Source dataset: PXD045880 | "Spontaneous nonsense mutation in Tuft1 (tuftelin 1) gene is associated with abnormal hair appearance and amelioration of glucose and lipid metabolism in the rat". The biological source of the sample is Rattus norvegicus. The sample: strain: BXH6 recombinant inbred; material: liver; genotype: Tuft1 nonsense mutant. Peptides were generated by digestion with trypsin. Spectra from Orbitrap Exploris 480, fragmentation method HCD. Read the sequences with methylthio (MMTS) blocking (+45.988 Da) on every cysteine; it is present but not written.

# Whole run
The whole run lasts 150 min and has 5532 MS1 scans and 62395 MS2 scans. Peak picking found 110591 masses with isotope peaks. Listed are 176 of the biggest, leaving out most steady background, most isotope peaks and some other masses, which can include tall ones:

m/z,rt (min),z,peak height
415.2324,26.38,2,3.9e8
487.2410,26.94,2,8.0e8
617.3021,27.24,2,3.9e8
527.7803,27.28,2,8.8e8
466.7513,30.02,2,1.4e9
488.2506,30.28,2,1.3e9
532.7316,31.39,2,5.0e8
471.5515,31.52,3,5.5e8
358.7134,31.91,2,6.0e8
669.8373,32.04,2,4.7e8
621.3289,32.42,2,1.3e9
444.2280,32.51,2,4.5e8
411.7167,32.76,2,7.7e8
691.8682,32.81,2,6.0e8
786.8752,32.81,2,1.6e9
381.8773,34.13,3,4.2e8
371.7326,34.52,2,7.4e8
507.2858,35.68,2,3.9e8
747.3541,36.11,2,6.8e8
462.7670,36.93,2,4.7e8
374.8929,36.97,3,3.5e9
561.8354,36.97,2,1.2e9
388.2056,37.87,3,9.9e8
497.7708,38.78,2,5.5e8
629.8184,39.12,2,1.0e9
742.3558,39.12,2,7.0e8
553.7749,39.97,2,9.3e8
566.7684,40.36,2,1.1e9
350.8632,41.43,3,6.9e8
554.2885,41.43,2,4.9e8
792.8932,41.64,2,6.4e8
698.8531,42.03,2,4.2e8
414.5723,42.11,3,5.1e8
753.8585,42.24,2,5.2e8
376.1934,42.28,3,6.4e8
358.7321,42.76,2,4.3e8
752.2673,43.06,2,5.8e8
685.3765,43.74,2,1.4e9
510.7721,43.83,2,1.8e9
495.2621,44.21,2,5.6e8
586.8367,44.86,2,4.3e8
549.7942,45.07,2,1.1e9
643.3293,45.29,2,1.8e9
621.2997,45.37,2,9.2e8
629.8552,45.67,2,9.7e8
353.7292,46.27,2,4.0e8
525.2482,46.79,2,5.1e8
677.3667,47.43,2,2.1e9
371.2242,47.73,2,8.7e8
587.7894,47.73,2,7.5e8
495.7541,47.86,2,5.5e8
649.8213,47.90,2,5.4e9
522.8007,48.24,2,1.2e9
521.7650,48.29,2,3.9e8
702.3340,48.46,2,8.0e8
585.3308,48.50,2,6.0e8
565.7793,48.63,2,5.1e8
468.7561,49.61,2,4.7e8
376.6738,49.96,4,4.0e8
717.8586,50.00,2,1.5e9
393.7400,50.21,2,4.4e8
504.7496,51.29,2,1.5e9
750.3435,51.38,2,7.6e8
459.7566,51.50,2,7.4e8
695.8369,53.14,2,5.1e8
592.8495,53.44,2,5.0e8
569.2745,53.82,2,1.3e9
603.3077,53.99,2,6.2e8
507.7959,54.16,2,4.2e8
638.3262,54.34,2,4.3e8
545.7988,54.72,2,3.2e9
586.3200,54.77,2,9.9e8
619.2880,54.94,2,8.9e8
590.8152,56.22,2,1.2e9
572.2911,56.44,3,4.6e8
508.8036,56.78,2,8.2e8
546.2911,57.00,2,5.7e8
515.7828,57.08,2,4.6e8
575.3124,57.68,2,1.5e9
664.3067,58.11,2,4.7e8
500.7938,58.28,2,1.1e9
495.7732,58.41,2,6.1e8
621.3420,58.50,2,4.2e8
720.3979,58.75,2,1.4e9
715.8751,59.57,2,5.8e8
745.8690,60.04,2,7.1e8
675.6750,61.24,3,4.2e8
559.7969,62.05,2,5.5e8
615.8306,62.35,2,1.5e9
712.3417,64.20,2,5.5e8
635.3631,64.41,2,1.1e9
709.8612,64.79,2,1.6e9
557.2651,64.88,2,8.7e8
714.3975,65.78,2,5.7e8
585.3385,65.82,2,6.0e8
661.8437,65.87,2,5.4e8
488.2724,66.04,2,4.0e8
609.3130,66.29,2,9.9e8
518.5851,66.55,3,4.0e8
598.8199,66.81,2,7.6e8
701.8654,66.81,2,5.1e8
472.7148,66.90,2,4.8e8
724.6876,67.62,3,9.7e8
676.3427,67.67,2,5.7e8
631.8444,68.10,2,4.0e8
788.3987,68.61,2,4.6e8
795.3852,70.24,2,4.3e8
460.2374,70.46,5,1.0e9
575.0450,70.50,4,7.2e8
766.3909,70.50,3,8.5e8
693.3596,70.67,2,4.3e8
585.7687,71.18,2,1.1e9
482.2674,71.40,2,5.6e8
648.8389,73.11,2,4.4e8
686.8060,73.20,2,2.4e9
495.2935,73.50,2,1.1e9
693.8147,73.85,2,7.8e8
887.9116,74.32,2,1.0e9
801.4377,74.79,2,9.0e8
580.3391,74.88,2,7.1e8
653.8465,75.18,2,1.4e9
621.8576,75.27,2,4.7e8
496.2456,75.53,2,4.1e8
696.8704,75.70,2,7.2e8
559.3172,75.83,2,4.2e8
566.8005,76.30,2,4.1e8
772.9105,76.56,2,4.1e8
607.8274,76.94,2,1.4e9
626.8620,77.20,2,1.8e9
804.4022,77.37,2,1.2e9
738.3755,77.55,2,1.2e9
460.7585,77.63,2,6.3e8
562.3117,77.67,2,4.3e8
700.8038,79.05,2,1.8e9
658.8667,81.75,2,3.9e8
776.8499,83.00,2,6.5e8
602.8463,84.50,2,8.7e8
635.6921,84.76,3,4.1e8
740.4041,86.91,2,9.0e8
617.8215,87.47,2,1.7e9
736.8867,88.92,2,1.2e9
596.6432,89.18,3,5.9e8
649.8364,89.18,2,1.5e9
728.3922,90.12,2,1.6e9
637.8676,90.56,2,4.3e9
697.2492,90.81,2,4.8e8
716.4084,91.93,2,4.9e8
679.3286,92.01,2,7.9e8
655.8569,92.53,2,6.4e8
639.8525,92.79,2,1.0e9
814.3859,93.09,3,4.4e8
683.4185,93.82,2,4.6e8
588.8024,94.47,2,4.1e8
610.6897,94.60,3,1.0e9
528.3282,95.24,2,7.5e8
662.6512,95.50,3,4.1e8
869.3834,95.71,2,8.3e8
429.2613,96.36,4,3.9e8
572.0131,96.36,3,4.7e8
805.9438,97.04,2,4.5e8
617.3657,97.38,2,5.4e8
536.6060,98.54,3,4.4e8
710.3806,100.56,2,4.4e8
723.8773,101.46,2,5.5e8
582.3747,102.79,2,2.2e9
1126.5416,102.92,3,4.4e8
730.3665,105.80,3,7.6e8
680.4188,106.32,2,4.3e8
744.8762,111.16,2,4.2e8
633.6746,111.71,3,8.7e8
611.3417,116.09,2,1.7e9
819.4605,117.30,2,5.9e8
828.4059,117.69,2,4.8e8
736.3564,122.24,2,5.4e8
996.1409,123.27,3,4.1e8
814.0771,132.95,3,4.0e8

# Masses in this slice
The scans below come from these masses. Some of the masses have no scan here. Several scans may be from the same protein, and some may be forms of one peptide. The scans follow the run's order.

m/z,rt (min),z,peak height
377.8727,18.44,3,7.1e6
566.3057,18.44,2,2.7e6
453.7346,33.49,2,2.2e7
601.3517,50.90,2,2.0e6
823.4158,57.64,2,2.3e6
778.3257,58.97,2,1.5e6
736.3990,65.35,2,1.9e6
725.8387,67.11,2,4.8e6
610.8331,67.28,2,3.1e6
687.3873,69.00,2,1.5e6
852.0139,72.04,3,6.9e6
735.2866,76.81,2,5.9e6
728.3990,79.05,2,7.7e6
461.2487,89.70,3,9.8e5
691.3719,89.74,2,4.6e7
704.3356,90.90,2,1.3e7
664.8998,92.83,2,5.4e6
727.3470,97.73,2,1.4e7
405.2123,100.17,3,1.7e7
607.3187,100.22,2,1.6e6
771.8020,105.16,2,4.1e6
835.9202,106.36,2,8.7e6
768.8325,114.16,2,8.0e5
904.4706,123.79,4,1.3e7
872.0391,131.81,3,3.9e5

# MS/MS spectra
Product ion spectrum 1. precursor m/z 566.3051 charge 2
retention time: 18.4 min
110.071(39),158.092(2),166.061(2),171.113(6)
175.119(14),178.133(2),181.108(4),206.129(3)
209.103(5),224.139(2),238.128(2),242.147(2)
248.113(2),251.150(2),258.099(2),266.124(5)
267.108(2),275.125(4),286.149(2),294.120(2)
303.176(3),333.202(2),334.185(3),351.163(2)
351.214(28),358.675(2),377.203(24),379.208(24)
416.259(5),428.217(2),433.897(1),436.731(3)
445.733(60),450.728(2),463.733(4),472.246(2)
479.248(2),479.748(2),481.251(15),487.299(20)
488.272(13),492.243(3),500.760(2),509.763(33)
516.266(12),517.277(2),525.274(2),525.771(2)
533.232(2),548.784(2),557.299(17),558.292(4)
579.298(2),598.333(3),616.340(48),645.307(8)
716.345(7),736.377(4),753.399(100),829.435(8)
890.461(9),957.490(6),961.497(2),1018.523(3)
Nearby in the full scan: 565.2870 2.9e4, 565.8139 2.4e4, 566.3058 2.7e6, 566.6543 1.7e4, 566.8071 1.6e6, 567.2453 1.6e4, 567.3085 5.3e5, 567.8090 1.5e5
Peak annotations:
- 175.12: y1 +R
- 303.18: y2 +Q
- 416.26: y3 +L
- 487.30: y4 +A
- 616.34: y5 +E
- 753.40: y6 +H
- 377.20: y6++
- 890.46: y7 +H
- 445.73: y7++
- 961.50: y8 +A
- 481.25: y8++
- 1018.52: y9 +G
- 509.76: y9++
- 171.11: b2 +LG
- 242.15: b3 +A
- 379.21: b4 +H
- 516.27: b5 +H
- 645.31: b6 +E
- 716.35: b7 +A
- 358.68: b7++
- 829.44: b8 +L
- 957.49: b9 +Q
- 479.25: b9++
- 158.09: y1-NH3
- 286.15: y2-NH3
- 598.33: y5-H2O
- 736.38: y6-NH3
- 436.73: y7-H2O++
- 472.25: y8-H2O++
- 500.76: y9-H2O++
- 224.14: b3-H2O
- 351.21: a4
- 488.27: a5
- 557.30: prec-H2O++
- 181.11: internal-AH-CO
- 209.10: internal-AH
- 266.12: internal-GAH
- 267.11: internal-HE
- 275.13: internal-HH
- 110.07: imm H
Possible sequences: {"LGAHHEALQR": "high, 99%"}
From: Carbonic anhydrase 5A, mitochondrial (Ca5a, P43165)

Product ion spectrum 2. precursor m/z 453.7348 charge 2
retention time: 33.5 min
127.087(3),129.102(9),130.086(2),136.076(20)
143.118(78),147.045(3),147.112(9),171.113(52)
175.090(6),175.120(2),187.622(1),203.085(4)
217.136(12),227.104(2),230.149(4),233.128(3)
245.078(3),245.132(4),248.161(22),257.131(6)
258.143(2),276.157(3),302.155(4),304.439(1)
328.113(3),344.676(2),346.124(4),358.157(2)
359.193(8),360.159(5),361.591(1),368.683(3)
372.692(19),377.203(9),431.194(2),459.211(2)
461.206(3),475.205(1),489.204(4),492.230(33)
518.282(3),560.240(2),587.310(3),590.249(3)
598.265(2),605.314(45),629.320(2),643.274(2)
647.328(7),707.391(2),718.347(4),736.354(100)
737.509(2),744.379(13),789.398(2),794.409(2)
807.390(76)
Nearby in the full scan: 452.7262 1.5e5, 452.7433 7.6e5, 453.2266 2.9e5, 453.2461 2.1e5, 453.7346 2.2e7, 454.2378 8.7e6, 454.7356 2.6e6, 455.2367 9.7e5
Peak annotations:
- 147.11: y1 +K
- 248.16: y2 +T
- 377.20: y3 +E
- 492.23: y4 +D
- 605.31: y5 +I
- 736.35: y6 +M
- 368.68: y6++
- 807.39: y7 +A
- 171.11: b2 +VA
- 302.16: b3 +M
- 129.10: y1-H2O
- 130.09: y1-NH3
- 230.15: y2-H2O
- 359.19: y3-H2O
- 475.21: y4-NH3
- 718.35: y6-H2O
- 143.12: a2
- 175.09: internal-AM-CO
- 203.09: internal-AM
- 217.14: internal-MI-CO
- 245.08: internal-DE
- 245.13: internal-MI
- 328.11: internal-DET-H2O
- 346.12: internal-DET
- 360.16: internal-MID
- 431.19: internal-AMID
- 459.21: internal-IDET
- 489.20: internal-MIDE
Possible sequences: {"VAMIDETK": "high, 99%"}
From: MICOS complex subunit Mic60 (Immt, Q3KR86)

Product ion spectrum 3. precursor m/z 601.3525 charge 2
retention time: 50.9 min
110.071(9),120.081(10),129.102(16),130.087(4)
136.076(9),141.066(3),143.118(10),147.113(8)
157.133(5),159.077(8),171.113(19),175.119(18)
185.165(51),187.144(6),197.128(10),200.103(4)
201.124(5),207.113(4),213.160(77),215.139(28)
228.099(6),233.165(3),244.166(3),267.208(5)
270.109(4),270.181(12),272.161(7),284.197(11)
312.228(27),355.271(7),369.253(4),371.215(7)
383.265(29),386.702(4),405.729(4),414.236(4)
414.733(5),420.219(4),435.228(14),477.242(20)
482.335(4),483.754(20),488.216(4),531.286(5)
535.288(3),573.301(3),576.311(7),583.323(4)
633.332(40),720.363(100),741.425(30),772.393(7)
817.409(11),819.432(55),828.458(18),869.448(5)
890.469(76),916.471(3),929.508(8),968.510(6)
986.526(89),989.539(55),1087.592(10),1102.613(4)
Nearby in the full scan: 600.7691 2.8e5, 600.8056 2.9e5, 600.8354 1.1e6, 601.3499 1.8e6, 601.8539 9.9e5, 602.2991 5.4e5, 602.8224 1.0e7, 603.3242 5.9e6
Peak annotations:
- 175.12: y1 +R
- 420.22: y4 +SGT
- 477.24: y5 +G
- 576.31: y6 +V
- 633.33: y7 +G
- 720.36: y8 +S
- 819.43: y9 +V
- 890.47: y10 +A
- 989.54: y11 +V
- 1102.61: y12 +L
- 213.16: b2 +VL
- 312.23: b3 +V
- 383.27: b4 +A
- 482.34: b5 +V
- 185.17: a2
- 355.27: a4
- 141.07: internal-GT-H2O
- 143.12: internal-VA-CO
- 159.08: internal-GT
- 171.11: internal-VA
- 270.18: internal-VAV
- 284.20: internal-LVA
Possible sequences: {"VLVAVSGVGSGTR": "high, 99%"}
From: Family with sequence similarity 185, member A (Fam185a, A0A8I6A565)

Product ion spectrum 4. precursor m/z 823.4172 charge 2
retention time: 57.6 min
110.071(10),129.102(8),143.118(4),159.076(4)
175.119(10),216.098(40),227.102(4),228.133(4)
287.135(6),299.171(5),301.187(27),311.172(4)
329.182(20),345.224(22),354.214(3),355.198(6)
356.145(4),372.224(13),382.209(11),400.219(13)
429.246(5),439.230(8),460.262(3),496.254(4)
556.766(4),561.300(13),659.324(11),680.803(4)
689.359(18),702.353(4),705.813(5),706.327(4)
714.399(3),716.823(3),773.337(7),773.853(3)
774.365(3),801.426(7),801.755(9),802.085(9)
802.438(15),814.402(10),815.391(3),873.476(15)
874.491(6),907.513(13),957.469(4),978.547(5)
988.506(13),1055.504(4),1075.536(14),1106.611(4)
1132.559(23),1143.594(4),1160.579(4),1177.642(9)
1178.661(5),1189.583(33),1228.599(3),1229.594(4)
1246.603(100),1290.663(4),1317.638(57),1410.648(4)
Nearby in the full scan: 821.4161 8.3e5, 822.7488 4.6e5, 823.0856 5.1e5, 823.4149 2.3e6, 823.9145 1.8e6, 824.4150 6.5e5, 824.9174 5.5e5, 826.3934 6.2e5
Peak annotations:
- 175.12: y1 +R
- 345.22: y3 +GL
- 561.30: y5 +TD
- 689.36: y6 +Q
- 802.44: y7 +L
- 873.48: y8 +A
- 988.51: y9 +D
- 1075.54: y10 +S
- 1132.56: y11 +G
- 1189.58: y12 +G
- 1246.60: y13 +G
- 1317.64: y14 +A
- 659.32: y14++
- 159.08: b2 +TG
- 216.10: b3 +G
- 329.18: b4 +L
- 400.22: b5 +A
- 773.34: b10
- 957.47: b12 +AL
- 1228.60: y13-H2O
- 311.17: b4-H2O
- 382.21: b5-H2O
- 439.23: b6-H2O
- 496.25: b7-H2O
- 301.19: a4
- 372.22: a5
- 814.40: prec-H2O++
- 228.13: internal-GGL
- 299.17: internal-GGLA
- 1229.59: y13-H2O iso1
Possible sequences: {"TGGLAGGGSDALQTDGLR": "high, 99%"}
From: Synaptopodin-2 (Synpo2, D4A702)

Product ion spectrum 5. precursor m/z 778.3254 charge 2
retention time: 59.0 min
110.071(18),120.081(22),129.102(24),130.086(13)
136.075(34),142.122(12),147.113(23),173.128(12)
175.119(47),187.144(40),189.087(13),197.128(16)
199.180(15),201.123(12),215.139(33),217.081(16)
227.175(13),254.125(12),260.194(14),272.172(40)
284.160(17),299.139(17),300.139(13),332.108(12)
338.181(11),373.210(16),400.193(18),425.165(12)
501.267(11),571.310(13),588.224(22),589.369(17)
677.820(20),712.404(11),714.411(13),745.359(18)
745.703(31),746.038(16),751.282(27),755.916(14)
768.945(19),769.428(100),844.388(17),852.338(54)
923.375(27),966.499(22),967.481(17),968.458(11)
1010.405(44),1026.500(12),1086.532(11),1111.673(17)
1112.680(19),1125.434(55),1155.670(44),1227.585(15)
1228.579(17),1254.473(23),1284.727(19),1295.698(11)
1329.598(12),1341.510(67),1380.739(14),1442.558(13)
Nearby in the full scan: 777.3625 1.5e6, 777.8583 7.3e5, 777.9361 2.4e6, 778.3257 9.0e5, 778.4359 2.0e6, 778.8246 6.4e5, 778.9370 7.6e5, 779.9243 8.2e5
Peak annotations:
- 175.12: y1 +R
- 425.17: y3 +CT
- 588.22: y4 +Y
- 852.34: y6 +TY
- 923.38: y7 +A
- 1010.41: y8 +S
- 1125.43: y9 +D
- 1254.47: y10 +E
- 1341.51: y11 +S
- 1442.56: y12 +T
- 215.14: b2 +LT
- 197.13: b2-H2O
- 284.16: b3-H2O
- 187.14: a2
- 332.11: internal-SED
- 136.08: imm Y
Possible sequences: {"LTSEDSATYYCTR": "high, 99%"}
From: Ig-like domain-containing protein (A0ABK0LGP7)

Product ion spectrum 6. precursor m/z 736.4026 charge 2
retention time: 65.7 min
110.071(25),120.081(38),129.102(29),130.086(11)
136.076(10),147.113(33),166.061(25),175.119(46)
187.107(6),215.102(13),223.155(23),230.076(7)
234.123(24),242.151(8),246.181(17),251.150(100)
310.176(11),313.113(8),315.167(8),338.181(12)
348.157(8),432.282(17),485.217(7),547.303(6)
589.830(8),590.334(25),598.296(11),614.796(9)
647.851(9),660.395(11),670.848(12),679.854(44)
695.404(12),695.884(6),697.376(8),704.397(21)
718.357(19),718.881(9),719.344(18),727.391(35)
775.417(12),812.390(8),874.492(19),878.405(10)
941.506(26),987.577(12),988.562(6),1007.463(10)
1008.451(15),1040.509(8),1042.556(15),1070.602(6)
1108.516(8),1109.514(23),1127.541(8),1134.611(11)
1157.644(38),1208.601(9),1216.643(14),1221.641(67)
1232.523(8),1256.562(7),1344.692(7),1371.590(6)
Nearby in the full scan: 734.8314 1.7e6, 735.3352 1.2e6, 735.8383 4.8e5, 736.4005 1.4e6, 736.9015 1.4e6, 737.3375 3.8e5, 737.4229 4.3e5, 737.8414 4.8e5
Peak annotations:
- 147.11: y1 +K
- 246.18: y2 +V
- 432.28: y4 +SV
- 547.30: y5 +D
- 660.40: y6 +L
- 775.42: y7 +D
- 874.49: y8 +V
- 987.58: y9 +I
- 1134.61: y10 +M[+15.9949]
- 1221.64: y11 +S
- 679.85: y12++ +H
- 251.15: b2 +LH
- 338.18: b3 +S
- 485.22: b4 +M[+15.9949]
- 598.30: b5 +I
- 697.38: b6 +V
- 812.39: b7 +D
- 1040.51: b9 +LD
- 1127.54: b10 +S
- 129.10: y1-H2O
- 130.09: y1-NH3
- 1157.64: y11-CH4SO
- 647.85: y12-CH4SO++
- 670.85: y12-H2O++
- 1208.60: b11-H2O
- 223.16: a2
- 704.40: prec-CH4SO++
- 727.39: prec-H2O++
- 187.11: internal-SV
- 215.10: internal-VD
- 348.16: internal-SM[+15.9949]I
- 110.07: imm H
Possible sequences: {"LHSM[+15.9949]IVDLDSVVK": "fairly high, 90%"}
From: MICOS complex subunit Mic60 (Immt, Q3KR86)

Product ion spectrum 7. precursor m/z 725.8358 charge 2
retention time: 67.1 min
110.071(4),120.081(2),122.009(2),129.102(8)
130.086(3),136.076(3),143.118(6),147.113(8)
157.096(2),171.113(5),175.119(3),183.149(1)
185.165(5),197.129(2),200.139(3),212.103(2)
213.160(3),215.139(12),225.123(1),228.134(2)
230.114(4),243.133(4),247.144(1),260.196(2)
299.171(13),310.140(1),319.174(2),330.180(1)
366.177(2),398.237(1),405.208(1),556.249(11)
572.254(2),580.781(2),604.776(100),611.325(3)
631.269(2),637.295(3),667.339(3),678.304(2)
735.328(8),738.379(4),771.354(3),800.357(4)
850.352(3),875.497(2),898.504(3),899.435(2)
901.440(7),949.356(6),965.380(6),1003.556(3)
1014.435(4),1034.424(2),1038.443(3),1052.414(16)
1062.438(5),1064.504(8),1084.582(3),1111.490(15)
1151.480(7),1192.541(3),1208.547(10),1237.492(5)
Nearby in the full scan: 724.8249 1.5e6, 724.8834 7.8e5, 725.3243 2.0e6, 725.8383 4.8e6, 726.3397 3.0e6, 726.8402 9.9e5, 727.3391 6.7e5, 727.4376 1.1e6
Peak annotations:
- 147.11: y1 +K
- 260.20: y2 +I
- 572.25: y4 +YC
- 771.35: y6 +AQ
- 1014.44: y8 +DQ
- 1111.49: y9 +P
- 556.25: y9++
- 1208.55: y10 +P
- 604.78: y10++
- 243.13: b2 +EL
- 129.10: y1-H2O
- 130.09: y1-NH3
- 225.12: b2-H2O
- 215.14: a2
- 310.14: internal-PPD
- 637.30: internal-PPDQAQ
- 136.08: imm Y
Possible sequences: {"ELPPDQAQYCIK": "fairly high, 90%"}
From: Actinin alpha 2 (Actn2, A0A8I6ARF4)
Apparently also in the isolation window: GVTQYYAYVTER [z=2] - b2 157.10, y1 175.12, y3 405.21, y5 667.34, y6 738.38, y7 901.44, y8 1064.50

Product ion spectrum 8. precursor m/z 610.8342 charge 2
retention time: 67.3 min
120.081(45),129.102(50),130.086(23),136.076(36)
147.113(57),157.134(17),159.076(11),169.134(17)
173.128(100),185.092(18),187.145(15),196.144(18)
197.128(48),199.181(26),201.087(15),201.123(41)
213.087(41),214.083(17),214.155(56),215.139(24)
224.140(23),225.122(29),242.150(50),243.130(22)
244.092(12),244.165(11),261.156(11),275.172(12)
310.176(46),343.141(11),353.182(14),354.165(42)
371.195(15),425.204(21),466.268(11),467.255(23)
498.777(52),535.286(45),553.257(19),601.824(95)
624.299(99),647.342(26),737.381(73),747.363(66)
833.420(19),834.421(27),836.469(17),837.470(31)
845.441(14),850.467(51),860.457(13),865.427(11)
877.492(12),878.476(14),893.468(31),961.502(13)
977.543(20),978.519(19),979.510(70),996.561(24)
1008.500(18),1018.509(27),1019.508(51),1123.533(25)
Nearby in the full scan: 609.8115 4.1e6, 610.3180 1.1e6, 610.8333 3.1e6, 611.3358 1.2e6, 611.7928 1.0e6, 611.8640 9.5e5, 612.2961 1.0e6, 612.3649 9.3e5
Peak annotations:
- 147.11: y1 +K
- 310.18: y2 +Y
- 425.20: y3 +D
- 553.26: y4 +Q
- 624.30: y5 +A
- 737.38: y6 +L
- 850.47: y7 +L
- 979.51: y8 +E
- 242.15: b2 +QL
- 371.20: b3 +E
- 129.10: y1-H2O
- 130.09: y1-NH3
- 961.50: y8-H2O
- 224.14: b2-H2O
- 225.12: b2-NH3
- 353.18: b3-H2O
- 354.17: b3-NH3
- 466.27: b4-H2O
- 467.26: b4-NH3
- 893.47: b8-H2O
- 214.16: a2
- 601.82: prec-H2O++
- 244.09: internal-QD
- 136.08: imm Y
Possible sequences: {"QLELLAQDYK": "high, 99%"}
From: Mitofusin-2 (Mfn2, Q8R500)

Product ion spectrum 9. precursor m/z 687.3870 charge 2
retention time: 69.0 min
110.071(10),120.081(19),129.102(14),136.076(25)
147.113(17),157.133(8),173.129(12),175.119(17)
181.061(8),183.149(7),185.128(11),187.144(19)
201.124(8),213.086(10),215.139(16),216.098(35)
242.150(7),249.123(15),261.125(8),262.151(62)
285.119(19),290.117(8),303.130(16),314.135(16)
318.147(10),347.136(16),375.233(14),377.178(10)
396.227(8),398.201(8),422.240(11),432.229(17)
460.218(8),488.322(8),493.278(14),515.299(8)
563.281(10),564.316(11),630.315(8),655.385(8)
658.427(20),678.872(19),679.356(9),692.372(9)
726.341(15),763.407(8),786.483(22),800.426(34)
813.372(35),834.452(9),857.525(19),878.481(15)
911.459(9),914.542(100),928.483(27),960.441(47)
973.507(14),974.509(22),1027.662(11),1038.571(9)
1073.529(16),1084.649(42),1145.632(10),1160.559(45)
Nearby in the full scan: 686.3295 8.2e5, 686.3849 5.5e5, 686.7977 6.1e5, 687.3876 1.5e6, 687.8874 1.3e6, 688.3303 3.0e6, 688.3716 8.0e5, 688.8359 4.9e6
Peak annotations:
- 175.12: y1 +R
- 262.15: y2 +S
- 375.23: y3 +L
- 488.32: y4 +I
- 658.43: y6 +GL
- 786.48: y7 +Q
- 857.53: y8 +A
- 914.54: y9 +G
- 1084.65: y11 +GL
- 290.12: b3 +AAM[+15.9949]
- 347.14: b4 +G
- 460.22: b5 +L
- 396.23: b5-CH4SO
- 432.23: a5
- 655.39: prec-CH4SO++
- 678.87: prec-NH3++
- 242.15: internal-LGA
- 318.15: internal-M[+15.9949]GL
Possible sequences: {"AAM[+15.9949]GLGAQGLILSR": "high, 99%"}
From: 2-hydroxyacyl-CoA lyase 2 (Ilvbl, A6K931)

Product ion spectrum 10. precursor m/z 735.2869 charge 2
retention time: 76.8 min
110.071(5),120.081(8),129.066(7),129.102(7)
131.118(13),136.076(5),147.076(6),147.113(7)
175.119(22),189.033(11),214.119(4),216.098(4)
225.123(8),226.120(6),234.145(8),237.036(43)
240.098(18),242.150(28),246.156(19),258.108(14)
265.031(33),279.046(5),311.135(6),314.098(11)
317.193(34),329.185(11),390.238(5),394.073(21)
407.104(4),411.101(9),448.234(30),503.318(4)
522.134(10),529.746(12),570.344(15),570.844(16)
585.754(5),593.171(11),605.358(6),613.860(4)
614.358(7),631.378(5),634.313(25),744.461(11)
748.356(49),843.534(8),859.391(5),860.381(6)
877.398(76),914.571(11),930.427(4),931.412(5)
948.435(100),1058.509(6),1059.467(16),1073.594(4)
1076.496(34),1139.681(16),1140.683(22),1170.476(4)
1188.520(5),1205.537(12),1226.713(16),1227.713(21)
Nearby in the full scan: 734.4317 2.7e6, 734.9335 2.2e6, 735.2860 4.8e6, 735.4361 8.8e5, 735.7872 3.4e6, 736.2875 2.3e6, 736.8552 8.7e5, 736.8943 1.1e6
Peak annotations:
- 175.12: y1 +R
- 246.16: y2 +A
- 317.19: y3 +A
- 448.23: y4 +M
- 634.31: y5 +W
- 748.36: y6 +N
- 877.40: y7 +E
- 948.44: y8 +A
- 1076.50: y9 +Q
- 1205.54: y10 +E
- 265.03: b2 +DC
- 394.07: b3 +E
- 522.13: b4 +Q
- 593.17: b5 +A
- 859.39: y7-H2O
- 930.43: y8-H2O
- 931.41: y8-NH3
- 1059.47: y9-NH3
- 529.75: y9-H2O++
- 1188.52: y10-NH3
- 237.04: a2
- 240.10: internal-EQ-H2O
- 258.11: internal-EQ
- 279.05: internal-CE
- 407.10: internal-CEQ
Possible sequences: {"DCEQAENWMAAR": "high, 99%"}
From: Spectrin alpha chain, non-erythrocytic 1 (Sptan1, P16086)
Apparently also in the isolation window: LQSPQAVLQLGVSK [z=2] - y1 147.11, y2 234.15, b2 242.15, y5 503.32, y6 631.38, y7 744.46, y8 843.53, y9 914.57, y11 1139.68, y12 1226.71

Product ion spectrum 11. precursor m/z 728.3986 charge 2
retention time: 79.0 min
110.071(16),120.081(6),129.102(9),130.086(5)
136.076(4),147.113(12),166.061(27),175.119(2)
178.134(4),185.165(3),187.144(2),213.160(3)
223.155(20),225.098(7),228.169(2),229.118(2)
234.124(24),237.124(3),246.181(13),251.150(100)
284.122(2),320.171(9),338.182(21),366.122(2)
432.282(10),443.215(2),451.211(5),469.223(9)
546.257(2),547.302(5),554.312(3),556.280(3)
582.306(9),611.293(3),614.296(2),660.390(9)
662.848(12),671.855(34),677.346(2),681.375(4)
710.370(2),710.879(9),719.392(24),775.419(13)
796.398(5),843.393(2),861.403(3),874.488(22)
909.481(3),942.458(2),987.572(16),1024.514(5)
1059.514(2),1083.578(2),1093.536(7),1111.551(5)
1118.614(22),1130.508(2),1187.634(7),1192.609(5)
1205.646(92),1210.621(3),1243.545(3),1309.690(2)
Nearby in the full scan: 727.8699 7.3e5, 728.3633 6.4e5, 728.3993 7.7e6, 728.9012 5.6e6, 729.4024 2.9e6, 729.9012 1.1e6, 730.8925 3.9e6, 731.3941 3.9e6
Compared with scan 6, the neutral mass is about 16.01 Da lighter. Shared peaks include that scan's b3, y1, y2, y4, y6, y7, y8 and y9. Moved by the same mass: scan 6's b6 to 681.38, b7 to 796.40, b9 to 1024.51, b10 to 1111.55, y10 to 1118.61.
Peak annotations:
- 147.11: y1 +K
- 246.18: y2 +V
- 432.28: y4 +SV
- 660.39: y6 +LD
- 775.42: y7 +D
- 874.49: y8 +V
- 987.57: y9 +I
- 1118.61: y10 +M
- 1205.65: y11 +S
- 671.86: y12++ +H
- 251.15: b2 +LH
- 338.18: b3 +S
- 469.22: b4 +M
- 582.31: b5 +I
- 681.38: b6 +V
- 796.40: b7 +D
- 909.48: b8 +L
- 1024.51: b9 +D
- 1111.55: b10 +S
- 556.28: b10++
- 1210.62: b11 +V
- 1309.69: b12 +V
- 129.10: y1-H2O
- 130.09: y1-NH3
- 228.17: y2-H2O
- 1187.63: y11-H2O
- 662.85: y12-H2O++
- 320.17: b3-H2O
- 451.21: b4-H2O
- 1093.54: b10-H2O
- 1192.61: b11-H2O
- 223.16: a2
- 554.31: a5
- 719.39: prec-H2O++
- 185.17: internal-IV-CO
- 213.16: internal-IV
- 225.10: internal-HS
- 229.12: internal-DL
- 443.22: internal-VDLD
- 110.07: imm H
Possible sequences: {"LHSMIVDLDSVVK": "high, 99%"}
From: MICOS complex subunit Mic60 (Immt, Q3KR86)

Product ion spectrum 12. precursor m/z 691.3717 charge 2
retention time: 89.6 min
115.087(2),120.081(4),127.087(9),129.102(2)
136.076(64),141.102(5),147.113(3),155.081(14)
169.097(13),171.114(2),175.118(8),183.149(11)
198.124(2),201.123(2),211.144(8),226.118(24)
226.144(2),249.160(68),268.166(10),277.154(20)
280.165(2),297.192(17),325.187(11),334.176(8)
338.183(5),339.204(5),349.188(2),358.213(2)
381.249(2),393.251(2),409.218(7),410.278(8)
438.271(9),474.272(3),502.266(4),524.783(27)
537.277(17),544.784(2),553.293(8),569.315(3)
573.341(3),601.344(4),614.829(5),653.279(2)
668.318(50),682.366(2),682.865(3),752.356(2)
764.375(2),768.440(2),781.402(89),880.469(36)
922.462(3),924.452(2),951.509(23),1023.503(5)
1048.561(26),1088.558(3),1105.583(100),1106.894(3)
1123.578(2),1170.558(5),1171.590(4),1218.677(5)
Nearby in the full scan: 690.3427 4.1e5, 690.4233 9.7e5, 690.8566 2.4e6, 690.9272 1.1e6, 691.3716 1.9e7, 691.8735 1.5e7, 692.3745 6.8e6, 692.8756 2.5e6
Peak annotations:
- 175.12: y1 +R
- 338.18: y2 +Y
- 409.22: y3 +A
- 537.28: y4 +Q
- 668.32: y5 +M
- 781.40: y6 +L
- 880.47: y7 +V
- 951.51: y8 +A
- 1048.56: y9 +P
- 524.78: y9++
- 1105.58: y10 +G
- 553.29: y10++
- 1218.68: y11 +L
- 277.15: b2 +YL
- 334.18: b3 +G
- 502.27: b5 +PA
- 764.38: y6-NH3
- 1088.56: y10-NH3
- 544.78: y10-NH3++
- 249.16: a2
- 474.27: a5
- 682.37: prec-H2O++
- 127.09: internal-GP-CO
- 141.10: internal-PA-CO
- 155.08: internal-GP
- 169.10: internal-PA
- 171.11: internal-LG
- 226.12: internal-GPA
- 268.17: internal-LGP
- 325.19: internal-GPAV
- 339.20: internal-LGPA
- 381.25: internal-PAVL
- 136.08: imm Y
- 682.87: prec-H2O++ iso1
Possible sequences: {"YLGPAVLMQAYR": "high, 99%"}
From: Succinate dehydrogenase [ubiquinone] iron-sulfur subunit, mitochondrial (Sdhb, P21913)

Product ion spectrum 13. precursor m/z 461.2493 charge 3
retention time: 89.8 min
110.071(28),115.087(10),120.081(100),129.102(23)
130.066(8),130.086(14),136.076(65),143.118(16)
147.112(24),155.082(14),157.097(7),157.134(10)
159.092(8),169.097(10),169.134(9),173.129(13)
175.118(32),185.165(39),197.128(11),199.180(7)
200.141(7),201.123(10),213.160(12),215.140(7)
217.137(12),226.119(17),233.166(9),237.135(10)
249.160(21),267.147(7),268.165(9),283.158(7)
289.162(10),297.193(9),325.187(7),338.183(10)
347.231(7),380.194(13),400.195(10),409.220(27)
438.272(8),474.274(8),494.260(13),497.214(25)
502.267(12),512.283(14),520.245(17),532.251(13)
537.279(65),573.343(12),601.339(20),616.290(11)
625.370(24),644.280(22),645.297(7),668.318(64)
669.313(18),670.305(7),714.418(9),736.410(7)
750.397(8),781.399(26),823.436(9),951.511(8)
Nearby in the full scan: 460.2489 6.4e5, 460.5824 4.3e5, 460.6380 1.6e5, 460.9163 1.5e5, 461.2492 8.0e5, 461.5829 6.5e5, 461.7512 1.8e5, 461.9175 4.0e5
Same neutral mass as scan 12, in a different charge state and at about the same time. Shared peaks include scan 12's b5, y1, y2, y3, y4, y5, y6 and y8.
Peak annotations:
- 175.12: y1 +R
- 338.18: y2 +Y
- 409.22: y3 +A
- 537.28: y4 +Q
- 668.32: y5 +M
- 781.40: y6 +L
- 951.51: y8 +AV
- 502.27: b5
- 601.34: b6 +V
- 714.42: b7 +L
- 249.16: a2
- 474.27: a5
- 573.34: a6
- 226.12: internal-GPA
- 268.17: internal-LGP
- 325.19: internal-GPAV
- 136.08: imm Y
Possible sequences: {"YLGPAVLMQAYR": "high, 99%"}
From: Succinate dehydrogenase [ubiquinone] iron-sulfur subunit, mitochondrial (Sdhb, P21913)

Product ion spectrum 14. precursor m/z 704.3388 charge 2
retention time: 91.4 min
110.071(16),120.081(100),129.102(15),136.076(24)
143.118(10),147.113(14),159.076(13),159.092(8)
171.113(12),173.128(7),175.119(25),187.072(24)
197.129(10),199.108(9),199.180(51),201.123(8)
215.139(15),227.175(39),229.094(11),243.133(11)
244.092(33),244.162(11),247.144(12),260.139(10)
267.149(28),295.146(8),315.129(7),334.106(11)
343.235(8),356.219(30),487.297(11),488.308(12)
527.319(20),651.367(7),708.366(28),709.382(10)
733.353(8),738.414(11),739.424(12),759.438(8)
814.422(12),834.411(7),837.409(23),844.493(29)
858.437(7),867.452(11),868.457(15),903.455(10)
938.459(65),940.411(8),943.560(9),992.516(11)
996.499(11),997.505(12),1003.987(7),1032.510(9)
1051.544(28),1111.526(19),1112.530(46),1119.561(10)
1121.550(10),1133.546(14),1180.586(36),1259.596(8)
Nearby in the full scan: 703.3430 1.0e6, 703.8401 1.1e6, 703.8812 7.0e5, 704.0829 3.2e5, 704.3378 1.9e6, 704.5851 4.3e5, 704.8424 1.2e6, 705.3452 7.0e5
Peak annotations:
- 147.11: y1 +K
- 343.24: y3 +PV
- 527.32: y5 +PS
- 844.49: y8 +GFI
- 943.56: y9 +V
- 187.07: b2 +EG
- 129.10: y1-H2O
- 159.08: a2
- 120.08: imm F
Possible sequences: {"EGCEVGFIPSPVK": "high, 99%"}
From: Voltage-dependent L-type calcium channel subunit beta-1 (Cacnb1, P54283)
Apparently also in the isolation window: LLEITEGSEFLR [z=2] - y1 175.12, b2 227.18, b3 356.22, y6 708.37, y7 837.41, y8 938.46, y9 1051.54, b10 1119.56, y10 1180.59

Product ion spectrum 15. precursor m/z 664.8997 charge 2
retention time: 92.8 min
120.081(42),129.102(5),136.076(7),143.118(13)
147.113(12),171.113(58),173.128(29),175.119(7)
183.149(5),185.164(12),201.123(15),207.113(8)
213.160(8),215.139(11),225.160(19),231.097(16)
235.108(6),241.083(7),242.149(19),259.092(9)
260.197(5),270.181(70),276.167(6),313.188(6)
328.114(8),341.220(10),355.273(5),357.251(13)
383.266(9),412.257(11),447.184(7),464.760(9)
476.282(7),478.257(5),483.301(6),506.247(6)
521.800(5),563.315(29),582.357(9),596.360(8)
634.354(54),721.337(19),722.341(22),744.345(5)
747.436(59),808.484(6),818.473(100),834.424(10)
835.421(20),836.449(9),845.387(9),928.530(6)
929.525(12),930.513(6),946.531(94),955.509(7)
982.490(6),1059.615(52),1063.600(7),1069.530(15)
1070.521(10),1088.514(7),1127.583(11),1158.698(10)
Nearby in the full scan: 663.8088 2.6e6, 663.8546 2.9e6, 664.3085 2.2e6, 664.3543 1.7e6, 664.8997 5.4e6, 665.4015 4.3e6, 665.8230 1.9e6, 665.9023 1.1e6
Peak annotations:
- 175.12: y1 +R
- 276.17: y2 +T
- 476.28: y4 +TV
- 563.32: y5 +S
- 634.35: y6 +A
- 747.44: y7 +L
- 818.47: y8 +A
- 946.53: y9 +Q
- 1059.62: y10 +L
- 171.11: b2 +VA
- 270.18: b3 +V
- 383.27: b4 +L
- 582.36: b6 +QA
- 928.53: y9-H2O
- 464.76: y9-H2O++
- 521.80: y10-NH3++
- 143.12: a2
- 355.27: a4
- 173.13: internal-TV-CO
- 185.16: internal-VL-CO
- 201.12: internal-TV
- 213.16: internal-VL
- 242.15: internal-LQ
- 313.19: internal-LQA
- 341.22: internal-VLQ
- 412.26: internal-AVLQ
Possible sequences: {"VAVLQALASTVTR": "high, 99%"}
From: Small ribosomal subunit protein mS39 (Ptcd3, A0A8I6ANU2)
Apparently also in the isolation window: EESFLSQCPIK [z=2] - y1 147.11, b2 259.09, y2 260.20, y3 357.25, y4 506.25, y6 721.34, y7 834.42

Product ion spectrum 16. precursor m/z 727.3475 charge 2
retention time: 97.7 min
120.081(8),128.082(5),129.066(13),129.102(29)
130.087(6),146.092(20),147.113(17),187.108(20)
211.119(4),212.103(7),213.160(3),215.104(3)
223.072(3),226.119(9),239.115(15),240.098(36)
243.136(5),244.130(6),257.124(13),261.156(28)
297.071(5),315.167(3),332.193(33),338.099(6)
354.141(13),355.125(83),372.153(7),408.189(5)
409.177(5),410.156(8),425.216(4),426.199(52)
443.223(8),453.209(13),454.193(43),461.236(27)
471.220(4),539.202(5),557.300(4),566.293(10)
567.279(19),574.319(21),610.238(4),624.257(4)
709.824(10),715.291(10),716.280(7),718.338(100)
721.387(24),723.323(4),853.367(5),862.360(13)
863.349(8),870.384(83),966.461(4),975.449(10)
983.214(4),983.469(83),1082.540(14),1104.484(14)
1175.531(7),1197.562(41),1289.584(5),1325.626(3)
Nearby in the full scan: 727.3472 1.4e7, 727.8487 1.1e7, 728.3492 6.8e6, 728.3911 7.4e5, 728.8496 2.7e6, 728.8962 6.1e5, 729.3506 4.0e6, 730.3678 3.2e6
Peak annotations:
- 147.11: y1 +K
- 261.16: y2 +N
- 332.19: y3 +A
- 461.24: y4 +E
- 574.32: y5 +L
- 721.39: y6 +F
- 870.38: y7 +C
- 983.47: y8 +L
- 1082.54: y9 +V
- 1197.56: y10 +D
- 1325.63: y11 +Q
- 257.12: b2 +QQ
- 372.15: b3 +D
- 471.22: b4 +V
- 129.10: y1-H2O
- 130.09: y1-NH3
- 244.13: y2-NH3
- 315.17: y3-NH3
- 443.22: y4-H2O
- 853.37: y7-NH3
- 239.12: b2-H2O
- 240.10: b2-NH3
- 354.14: b3-H2O
- 355.13: b3-NH3
- 453.21: b4-H2O
- 454.19: b4-NH3
- 566.29: b5-H2O
- 567.28: b5-NH3
- 715.29: b6-H2O
- 716.28: b6-NH3
- 862.36: b7-H2O
- 863.35: b7-NH3
- 975.45: b8-H2O
- 1104.48: b9-H2O
- 1175.53: b10-H2O
- 718.34: prec-H2O++
- 187.11: internal-DV-CO
- 213.16: internal-VL
- 215.10: internal-DV
- 243.14: internal-LE
- 297.07: internal-CF
- 410.16: internal-LCF
- 539.20: internal-CFLE
- 120.08: imm F
Possible sequences: {"QQDVLCFLEANK": "high, 99%"}
From: SH3 domain-binding glutamic acid-rich-like protein 1 (Sh3bgrl, A0A8I6GHH3)

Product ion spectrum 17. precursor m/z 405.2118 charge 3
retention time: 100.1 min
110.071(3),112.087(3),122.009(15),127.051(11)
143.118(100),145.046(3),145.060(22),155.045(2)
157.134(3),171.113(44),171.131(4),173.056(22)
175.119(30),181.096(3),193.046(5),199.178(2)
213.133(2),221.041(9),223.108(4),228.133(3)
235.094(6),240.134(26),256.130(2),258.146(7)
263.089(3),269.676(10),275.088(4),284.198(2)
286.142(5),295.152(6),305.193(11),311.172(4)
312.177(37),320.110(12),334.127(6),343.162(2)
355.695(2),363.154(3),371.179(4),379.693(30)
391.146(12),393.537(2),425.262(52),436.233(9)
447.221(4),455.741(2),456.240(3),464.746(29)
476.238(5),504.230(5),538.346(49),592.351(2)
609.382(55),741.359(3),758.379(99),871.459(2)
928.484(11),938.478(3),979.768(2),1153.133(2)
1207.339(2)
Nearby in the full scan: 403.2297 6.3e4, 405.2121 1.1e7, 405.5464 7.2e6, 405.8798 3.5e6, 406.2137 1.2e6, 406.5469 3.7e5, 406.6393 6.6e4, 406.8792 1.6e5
Peak annotations:
- 175.12: y1 +R
- 312.18: y2 +H
- 425.26: y3 +I
- 213.13: y3++
- 538.35: y4 +L
- 269.68: y4++
- 609.38: y5 +A
- 305.19: y5++
- 758.38: y6 +C
- 379.69: y6++
- 871.46: y7 +L
- 436.23: y7++
- 928.48: y8 +G
- 464.75: y8++
- 173.06: b2 +DG
- 286.14: b3 +L
- 343.16: b4 +G
- 456.24: b5 +L
- 295.15: y2-NH3
- 592.35: y5-NH3
- 741.36: y6-NH3
- 371.18: y6-NH3++
- 155.05: b2-H2O
- 145.06: a2
- 258.15: a3
- 143.12: internal-GL-CO
- 171.11: internal-GL
- 193.05: internal-CA-CO
- 221.04: internal-CA
- 228.13: internal-GLG
- 235.09: internal-LC-CO
- 263.09: internal-LC
- 284.20: internal-LGL
- 320.11: internal-GLC
- 334.13: internal-LCA
- 391.15: internal-GLCA
- 110.07: imm H
- 112.09: imm R-NH3
Possible sequences: {"DGLGLCALIHR": "high, 99%"}
From: Actinin alpha 2 (Actn2, A0A8I6ARF4)

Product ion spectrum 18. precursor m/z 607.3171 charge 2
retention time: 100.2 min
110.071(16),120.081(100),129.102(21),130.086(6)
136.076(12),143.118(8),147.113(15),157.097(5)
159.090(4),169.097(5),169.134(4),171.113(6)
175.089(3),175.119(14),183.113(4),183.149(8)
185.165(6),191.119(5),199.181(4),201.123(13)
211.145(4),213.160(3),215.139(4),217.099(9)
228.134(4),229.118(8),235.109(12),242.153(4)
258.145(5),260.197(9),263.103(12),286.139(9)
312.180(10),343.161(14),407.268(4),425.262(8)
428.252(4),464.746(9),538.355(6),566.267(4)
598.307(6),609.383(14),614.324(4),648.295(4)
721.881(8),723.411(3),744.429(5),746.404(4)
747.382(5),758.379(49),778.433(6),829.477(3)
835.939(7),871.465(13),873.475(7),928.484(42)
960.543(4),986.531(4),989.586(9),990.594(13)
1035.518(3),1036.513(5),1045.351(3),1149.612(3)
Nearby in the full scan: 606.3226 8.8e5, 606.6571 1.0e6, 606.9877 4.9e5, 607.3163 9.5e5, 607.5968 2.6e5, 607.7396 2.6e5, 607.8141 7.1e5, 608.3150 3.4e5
The same neutral mass as scan 17, at another charge and at about the same time. Recurring here: that scan's y1, y2, y3, y5, y6, y7, y8 and y8++.
Peak annotations:
- 175.12: y1 +R
- 312.18: y2 +H
- 425.26: y3 +I
- 609.38: y5 +AL
- 758.38: y6 +C
- 871.47: y7 +L
- 928.48: y8 +G
- 464.75: y8++
- 286.14: b3 +DGL
- 343.16: b4 +G
- 258.15: a3
- 598.31: prec-H2O++
- 228.13: internal-GLG
- 110.07: imm H
Possible sequences: {"DGLGLCALIHR": "high, 99%"}
From: Actinin alpha 2 (Actn2, A0A8I6ARF4)

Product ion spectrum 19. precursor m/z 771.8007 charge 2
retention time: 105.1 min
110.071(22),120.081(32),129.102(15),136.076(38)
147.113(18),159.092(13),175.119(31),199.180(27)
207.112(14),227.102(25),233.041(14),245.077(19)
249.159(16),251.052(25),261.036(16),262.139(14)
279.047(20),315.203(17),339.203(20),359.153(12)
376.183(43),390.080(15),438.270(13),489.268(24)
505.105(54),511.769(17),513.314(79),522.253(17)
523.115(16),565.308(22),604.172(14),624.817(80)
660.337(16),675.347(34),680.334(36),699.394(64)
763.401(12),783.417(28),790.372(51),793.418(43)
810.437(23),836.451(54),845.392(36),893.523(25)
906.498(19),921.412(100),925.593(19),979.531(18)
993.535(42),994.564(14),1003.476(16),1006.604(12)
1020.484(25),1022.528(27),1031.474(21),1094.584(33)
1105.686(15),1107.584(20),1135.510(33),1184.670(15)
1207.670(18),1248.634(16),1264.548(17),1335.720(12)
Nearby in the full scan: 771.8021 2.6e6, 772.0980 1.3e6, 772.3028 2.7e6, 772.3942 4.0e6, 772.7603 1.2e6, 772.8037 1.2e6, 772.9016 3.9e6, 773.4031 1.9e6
Peak annotations:
- 147.11: y1 +K
- 262.14: y2 +D
- 376.18: y3 +N
- 489.27: y4 +I
- 675.35: y5 +W
- 790.37: y6 +D
- 921.41: y7 +M
- 1020.48: y8 +V
- 1135.51: y9 +D
- 1264.55: y10 +E
- 279.05: b2 +EC
- 523.12: b4 +ED
- 129.10: y1-H2O
- 359.15: y3-NH3
- 261.04: b2-H2O
- 390.08: b3-H2O
- 505.11: b4-H2O
- 604.17: b5-H2O
- 251.05: a2
- 159.09: imm W
Possible sequences: {"ECEDVMDWINDK": "high, 99%"}
From: Spectrin alpha chain, non-erythrocytic 1 (Sptan1, P16086)

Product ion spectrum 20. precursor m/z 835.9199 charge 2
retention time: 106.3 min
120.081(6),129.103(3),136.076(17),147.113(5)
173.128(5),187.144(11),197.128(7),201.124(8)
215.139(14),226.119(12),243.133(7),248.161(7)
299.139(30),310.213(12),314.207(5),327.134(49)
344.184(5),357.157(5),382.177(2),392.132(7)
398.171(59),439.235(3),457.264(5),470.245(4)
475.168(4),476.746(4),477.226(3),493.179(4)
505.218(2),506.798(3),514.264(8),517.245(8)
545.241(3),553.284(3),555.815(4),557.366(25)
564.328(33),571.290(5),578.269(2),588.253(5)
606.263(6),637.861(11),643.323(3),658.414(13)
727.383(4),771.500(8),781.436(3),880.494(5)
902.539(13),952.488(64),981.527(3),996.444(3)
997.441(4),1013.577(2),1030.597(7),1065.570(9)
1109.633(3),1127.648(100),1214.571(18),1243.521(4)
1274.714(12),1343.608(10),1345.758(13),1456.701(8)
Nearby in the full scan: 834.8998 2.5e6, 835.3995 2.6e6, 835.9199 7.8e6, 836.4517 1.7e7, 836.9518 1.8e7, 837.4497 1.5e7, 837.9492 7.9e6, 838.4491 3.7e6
Peak annotations:
- 147.11: y1 +K
- 514.26: y4 +GFY
- 727.38: y6 +NV
- 952.49: y8 +PQ
- 476.75: y8++
- 1065.57: y9 +L
- 1343.61: y11 +EC
- 1456.70: y12 +L
- 215.14: b2 +IT
- 457.26: b4 +LE
- 606.26: b5 +C
- 129.10: y1-H2O
- 439.24: y3-H2O
- 197.13: b2-H2O
- 310.21: b3-H2O
- 588.25: b5-H2O
- 187.14: a2
- 578.27: a5
- 344.18: internal-TLE
- 392.13: internal-LEC
- 493.18: internal-TLEC
- 505.22: internal-LECL
- 643.32: internal-PQNVGF
- 120.08: imm F
- 136.08: imm Y
Possible sequences: {"ITLECLPQNVGFYK": "high, 99%"}
From: Glucosamine 6-phosphate N-acetyltransferase (Gnpnat1, A6KDZ8)

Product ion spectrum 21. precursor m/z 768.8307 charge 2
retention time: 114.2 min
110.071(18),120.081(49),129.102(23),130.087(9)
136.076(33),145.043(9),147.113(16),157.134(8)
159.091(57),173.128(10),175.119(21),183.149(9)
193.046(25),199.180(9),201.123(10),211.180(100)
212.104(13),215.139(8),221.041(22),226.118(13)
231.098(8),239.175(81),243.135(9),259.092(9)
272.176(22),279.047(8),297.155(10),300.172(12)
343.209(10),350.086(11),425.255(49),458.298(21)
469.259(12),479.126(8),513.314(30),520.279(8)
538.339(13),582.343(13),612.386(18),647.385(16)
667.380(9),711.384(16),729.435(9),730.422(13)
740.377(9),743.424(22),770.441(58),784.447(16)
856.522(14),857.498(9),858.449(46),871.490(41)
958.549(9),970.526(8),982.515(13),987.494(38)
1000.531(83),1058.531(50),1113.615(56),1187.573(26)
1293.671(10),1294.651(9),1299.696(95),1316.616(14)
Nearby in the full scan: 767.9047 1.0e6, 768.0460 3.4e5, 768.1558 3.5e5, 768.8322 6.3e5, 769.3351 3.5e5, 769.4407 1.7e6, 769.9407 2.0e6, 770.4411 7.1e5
Peak annotations:
- 175.12: y1 +R
- 469.26: y3 +FF
- 582.34: y4 +L
- 711.38: y5 +E
- 858.45: y6 +F
- 987.49: y7 +E
- 1058.53: y8 +A
- 1187.57: y9 +E
- 1316.62: y10 +E
- 221.04: b2 +AC
- 350.09: b3 +E
- 479.13: b4 +E
- 193.05: a2
- 120.08: imm F
Possible sequences: {"ACEEAEFELFFR": "high, 99%"}
From: Nicotinate phosphoribosyltransferase (Naprt, Q6XQN1)

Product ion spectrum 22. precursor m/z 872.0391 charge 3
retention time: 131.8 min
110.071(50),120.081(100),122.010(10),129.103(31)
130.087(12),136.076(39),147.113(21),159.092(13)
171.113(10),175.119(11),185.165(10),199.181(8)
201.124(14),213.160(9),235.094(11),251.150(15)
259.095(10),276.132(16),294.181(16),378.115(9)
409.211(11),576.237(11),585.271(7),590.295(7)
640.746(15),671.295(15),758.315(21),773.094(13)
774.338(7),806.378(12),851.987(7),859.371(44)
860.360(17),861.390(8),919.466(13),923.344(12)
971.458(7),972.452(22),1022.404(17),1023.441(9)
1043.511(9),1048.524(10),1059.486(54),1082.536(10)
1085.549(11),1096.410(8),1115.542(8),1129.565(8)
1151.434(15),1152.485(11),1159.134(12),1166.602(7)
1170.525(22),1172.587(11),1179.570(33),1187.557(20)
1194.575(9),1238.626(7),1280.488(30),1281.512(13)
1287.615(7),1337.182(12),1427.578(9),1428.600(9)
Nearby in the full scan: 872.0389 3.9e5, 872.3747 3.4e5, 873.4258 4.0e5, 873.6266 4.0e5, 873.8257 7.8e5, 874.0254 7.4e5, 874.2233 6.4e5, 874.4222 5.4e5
Peak annotations:
- 147.11: y1 +K
- 294.18: y2 +F
- 409.21: y3 +D
- 671.30: y5 +CL
- 758.32: y6 +S
- 859.37: y7 +T
- 972.45: y8 +L
- 1059.49: y9 +S
- 1187.56: y10 +Q
- 774.34: b7
- 923.34: b8 +C
- 1022.40: b9 +V
- 1151.43: b10 +E
- 576.24: b10++
- 1280.49: b11 +E
- 640.75: b11++
- 1427.58: b12 +F
- 129.10: y1-H2O
- 130.09: y1-NH3
- 1170.53: y10-NH3
- 585.27: y10-H2O++
- 201.12: internal-SL
- 276.13: internal-FQ
- 378.12: internal-ECV
- 110.07: imm H
- 120.08: imm F
Possible sequences: {"SPHPPEECVEEFQSLTSCLDFK": "high, 99%"}
From: Apolipoprotein M (Apom, P14630)

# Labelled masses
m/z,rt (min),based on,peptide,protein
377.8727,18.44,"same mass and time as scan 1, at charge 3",LGAHHEALQR,Ca5a
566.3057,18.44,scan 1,LGAHHEALQR,Ca5a
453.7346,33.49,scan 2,VAMIDETK,Immt
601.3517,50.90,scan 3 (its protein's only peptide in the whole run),VLVAVSGVGSGTR,Fam185a (rests on one peptide)
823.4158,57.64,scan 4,TGGLAGGGSDALQTDGLR,Synpo2
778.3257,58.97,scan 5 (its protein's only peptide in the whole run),LTSEDSATYYCTR,Ig-like domain-containing protein (A0ABK0LGP7) (rests on one peptide)
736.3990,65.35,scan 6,LHSM[+15.9949]IVDLDSVVK,Immt
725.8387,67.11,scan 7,ELPPDQAQYCIK,Actn2
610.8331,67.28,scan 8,QLELLAQDYK,Mfn2
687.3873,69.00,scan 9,AAM[+15.9949]GLGAQGLILSR,Ilvbl
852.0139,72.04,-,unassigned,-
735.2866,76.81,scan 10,DCEQAENWMAAR,Sptan1
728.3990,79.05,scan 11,LHSMIVDLDSVVK,Immt
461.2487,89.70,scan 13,YLGPAVLMQAYR,Sdhb
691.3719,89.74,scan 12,YLGPAVLMQAYR,Sdhb
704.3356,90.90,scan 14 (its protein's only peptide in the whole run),EGCEVGFIPSPVK,Cacnb1 (rests on one peptide)
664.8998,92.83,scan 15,VAVLQALASTVTR,Ptcd3
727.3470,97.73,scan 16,QQDVLCFLEANK,Sh3bgrl
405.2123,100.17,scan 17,DGLGLCALIHR,Actn2
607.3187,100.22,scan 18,DGLGLCALIHR,Actn2
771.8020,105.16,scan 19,ECEDVMDWINDK,Sptan1
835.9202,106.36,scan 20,ITLECLPQNVGFYK,Gnpnat1
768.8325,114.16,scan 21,ACEEAEFELFFR,Naprt
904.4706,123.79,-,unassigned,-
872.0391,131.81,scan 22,SPHPPEECVEEFQSLTSCLDFK,Apom

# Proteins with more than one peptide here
- Scans 2, 6 and 11: 2 peptides of MICOS complex subunit Mic60 (Immt, Q3KR86). These scans cover residues 283-295 and 597-604 of its 609 residues.
- Scans 7, 17 and 18: 2 peptides of Actinin alpha 2 (Actn2, A0A8I6ARF4). These scans cover residues 256-266 and 927-938 of its 968 residues.
- Scans 10 and 19: 2 peptides of Spectrin alpha chain, non-erythrocytic 1 (Sptan1, P16086). These scans cover residues 157-168 and 1453-1464 of its 2472 residues.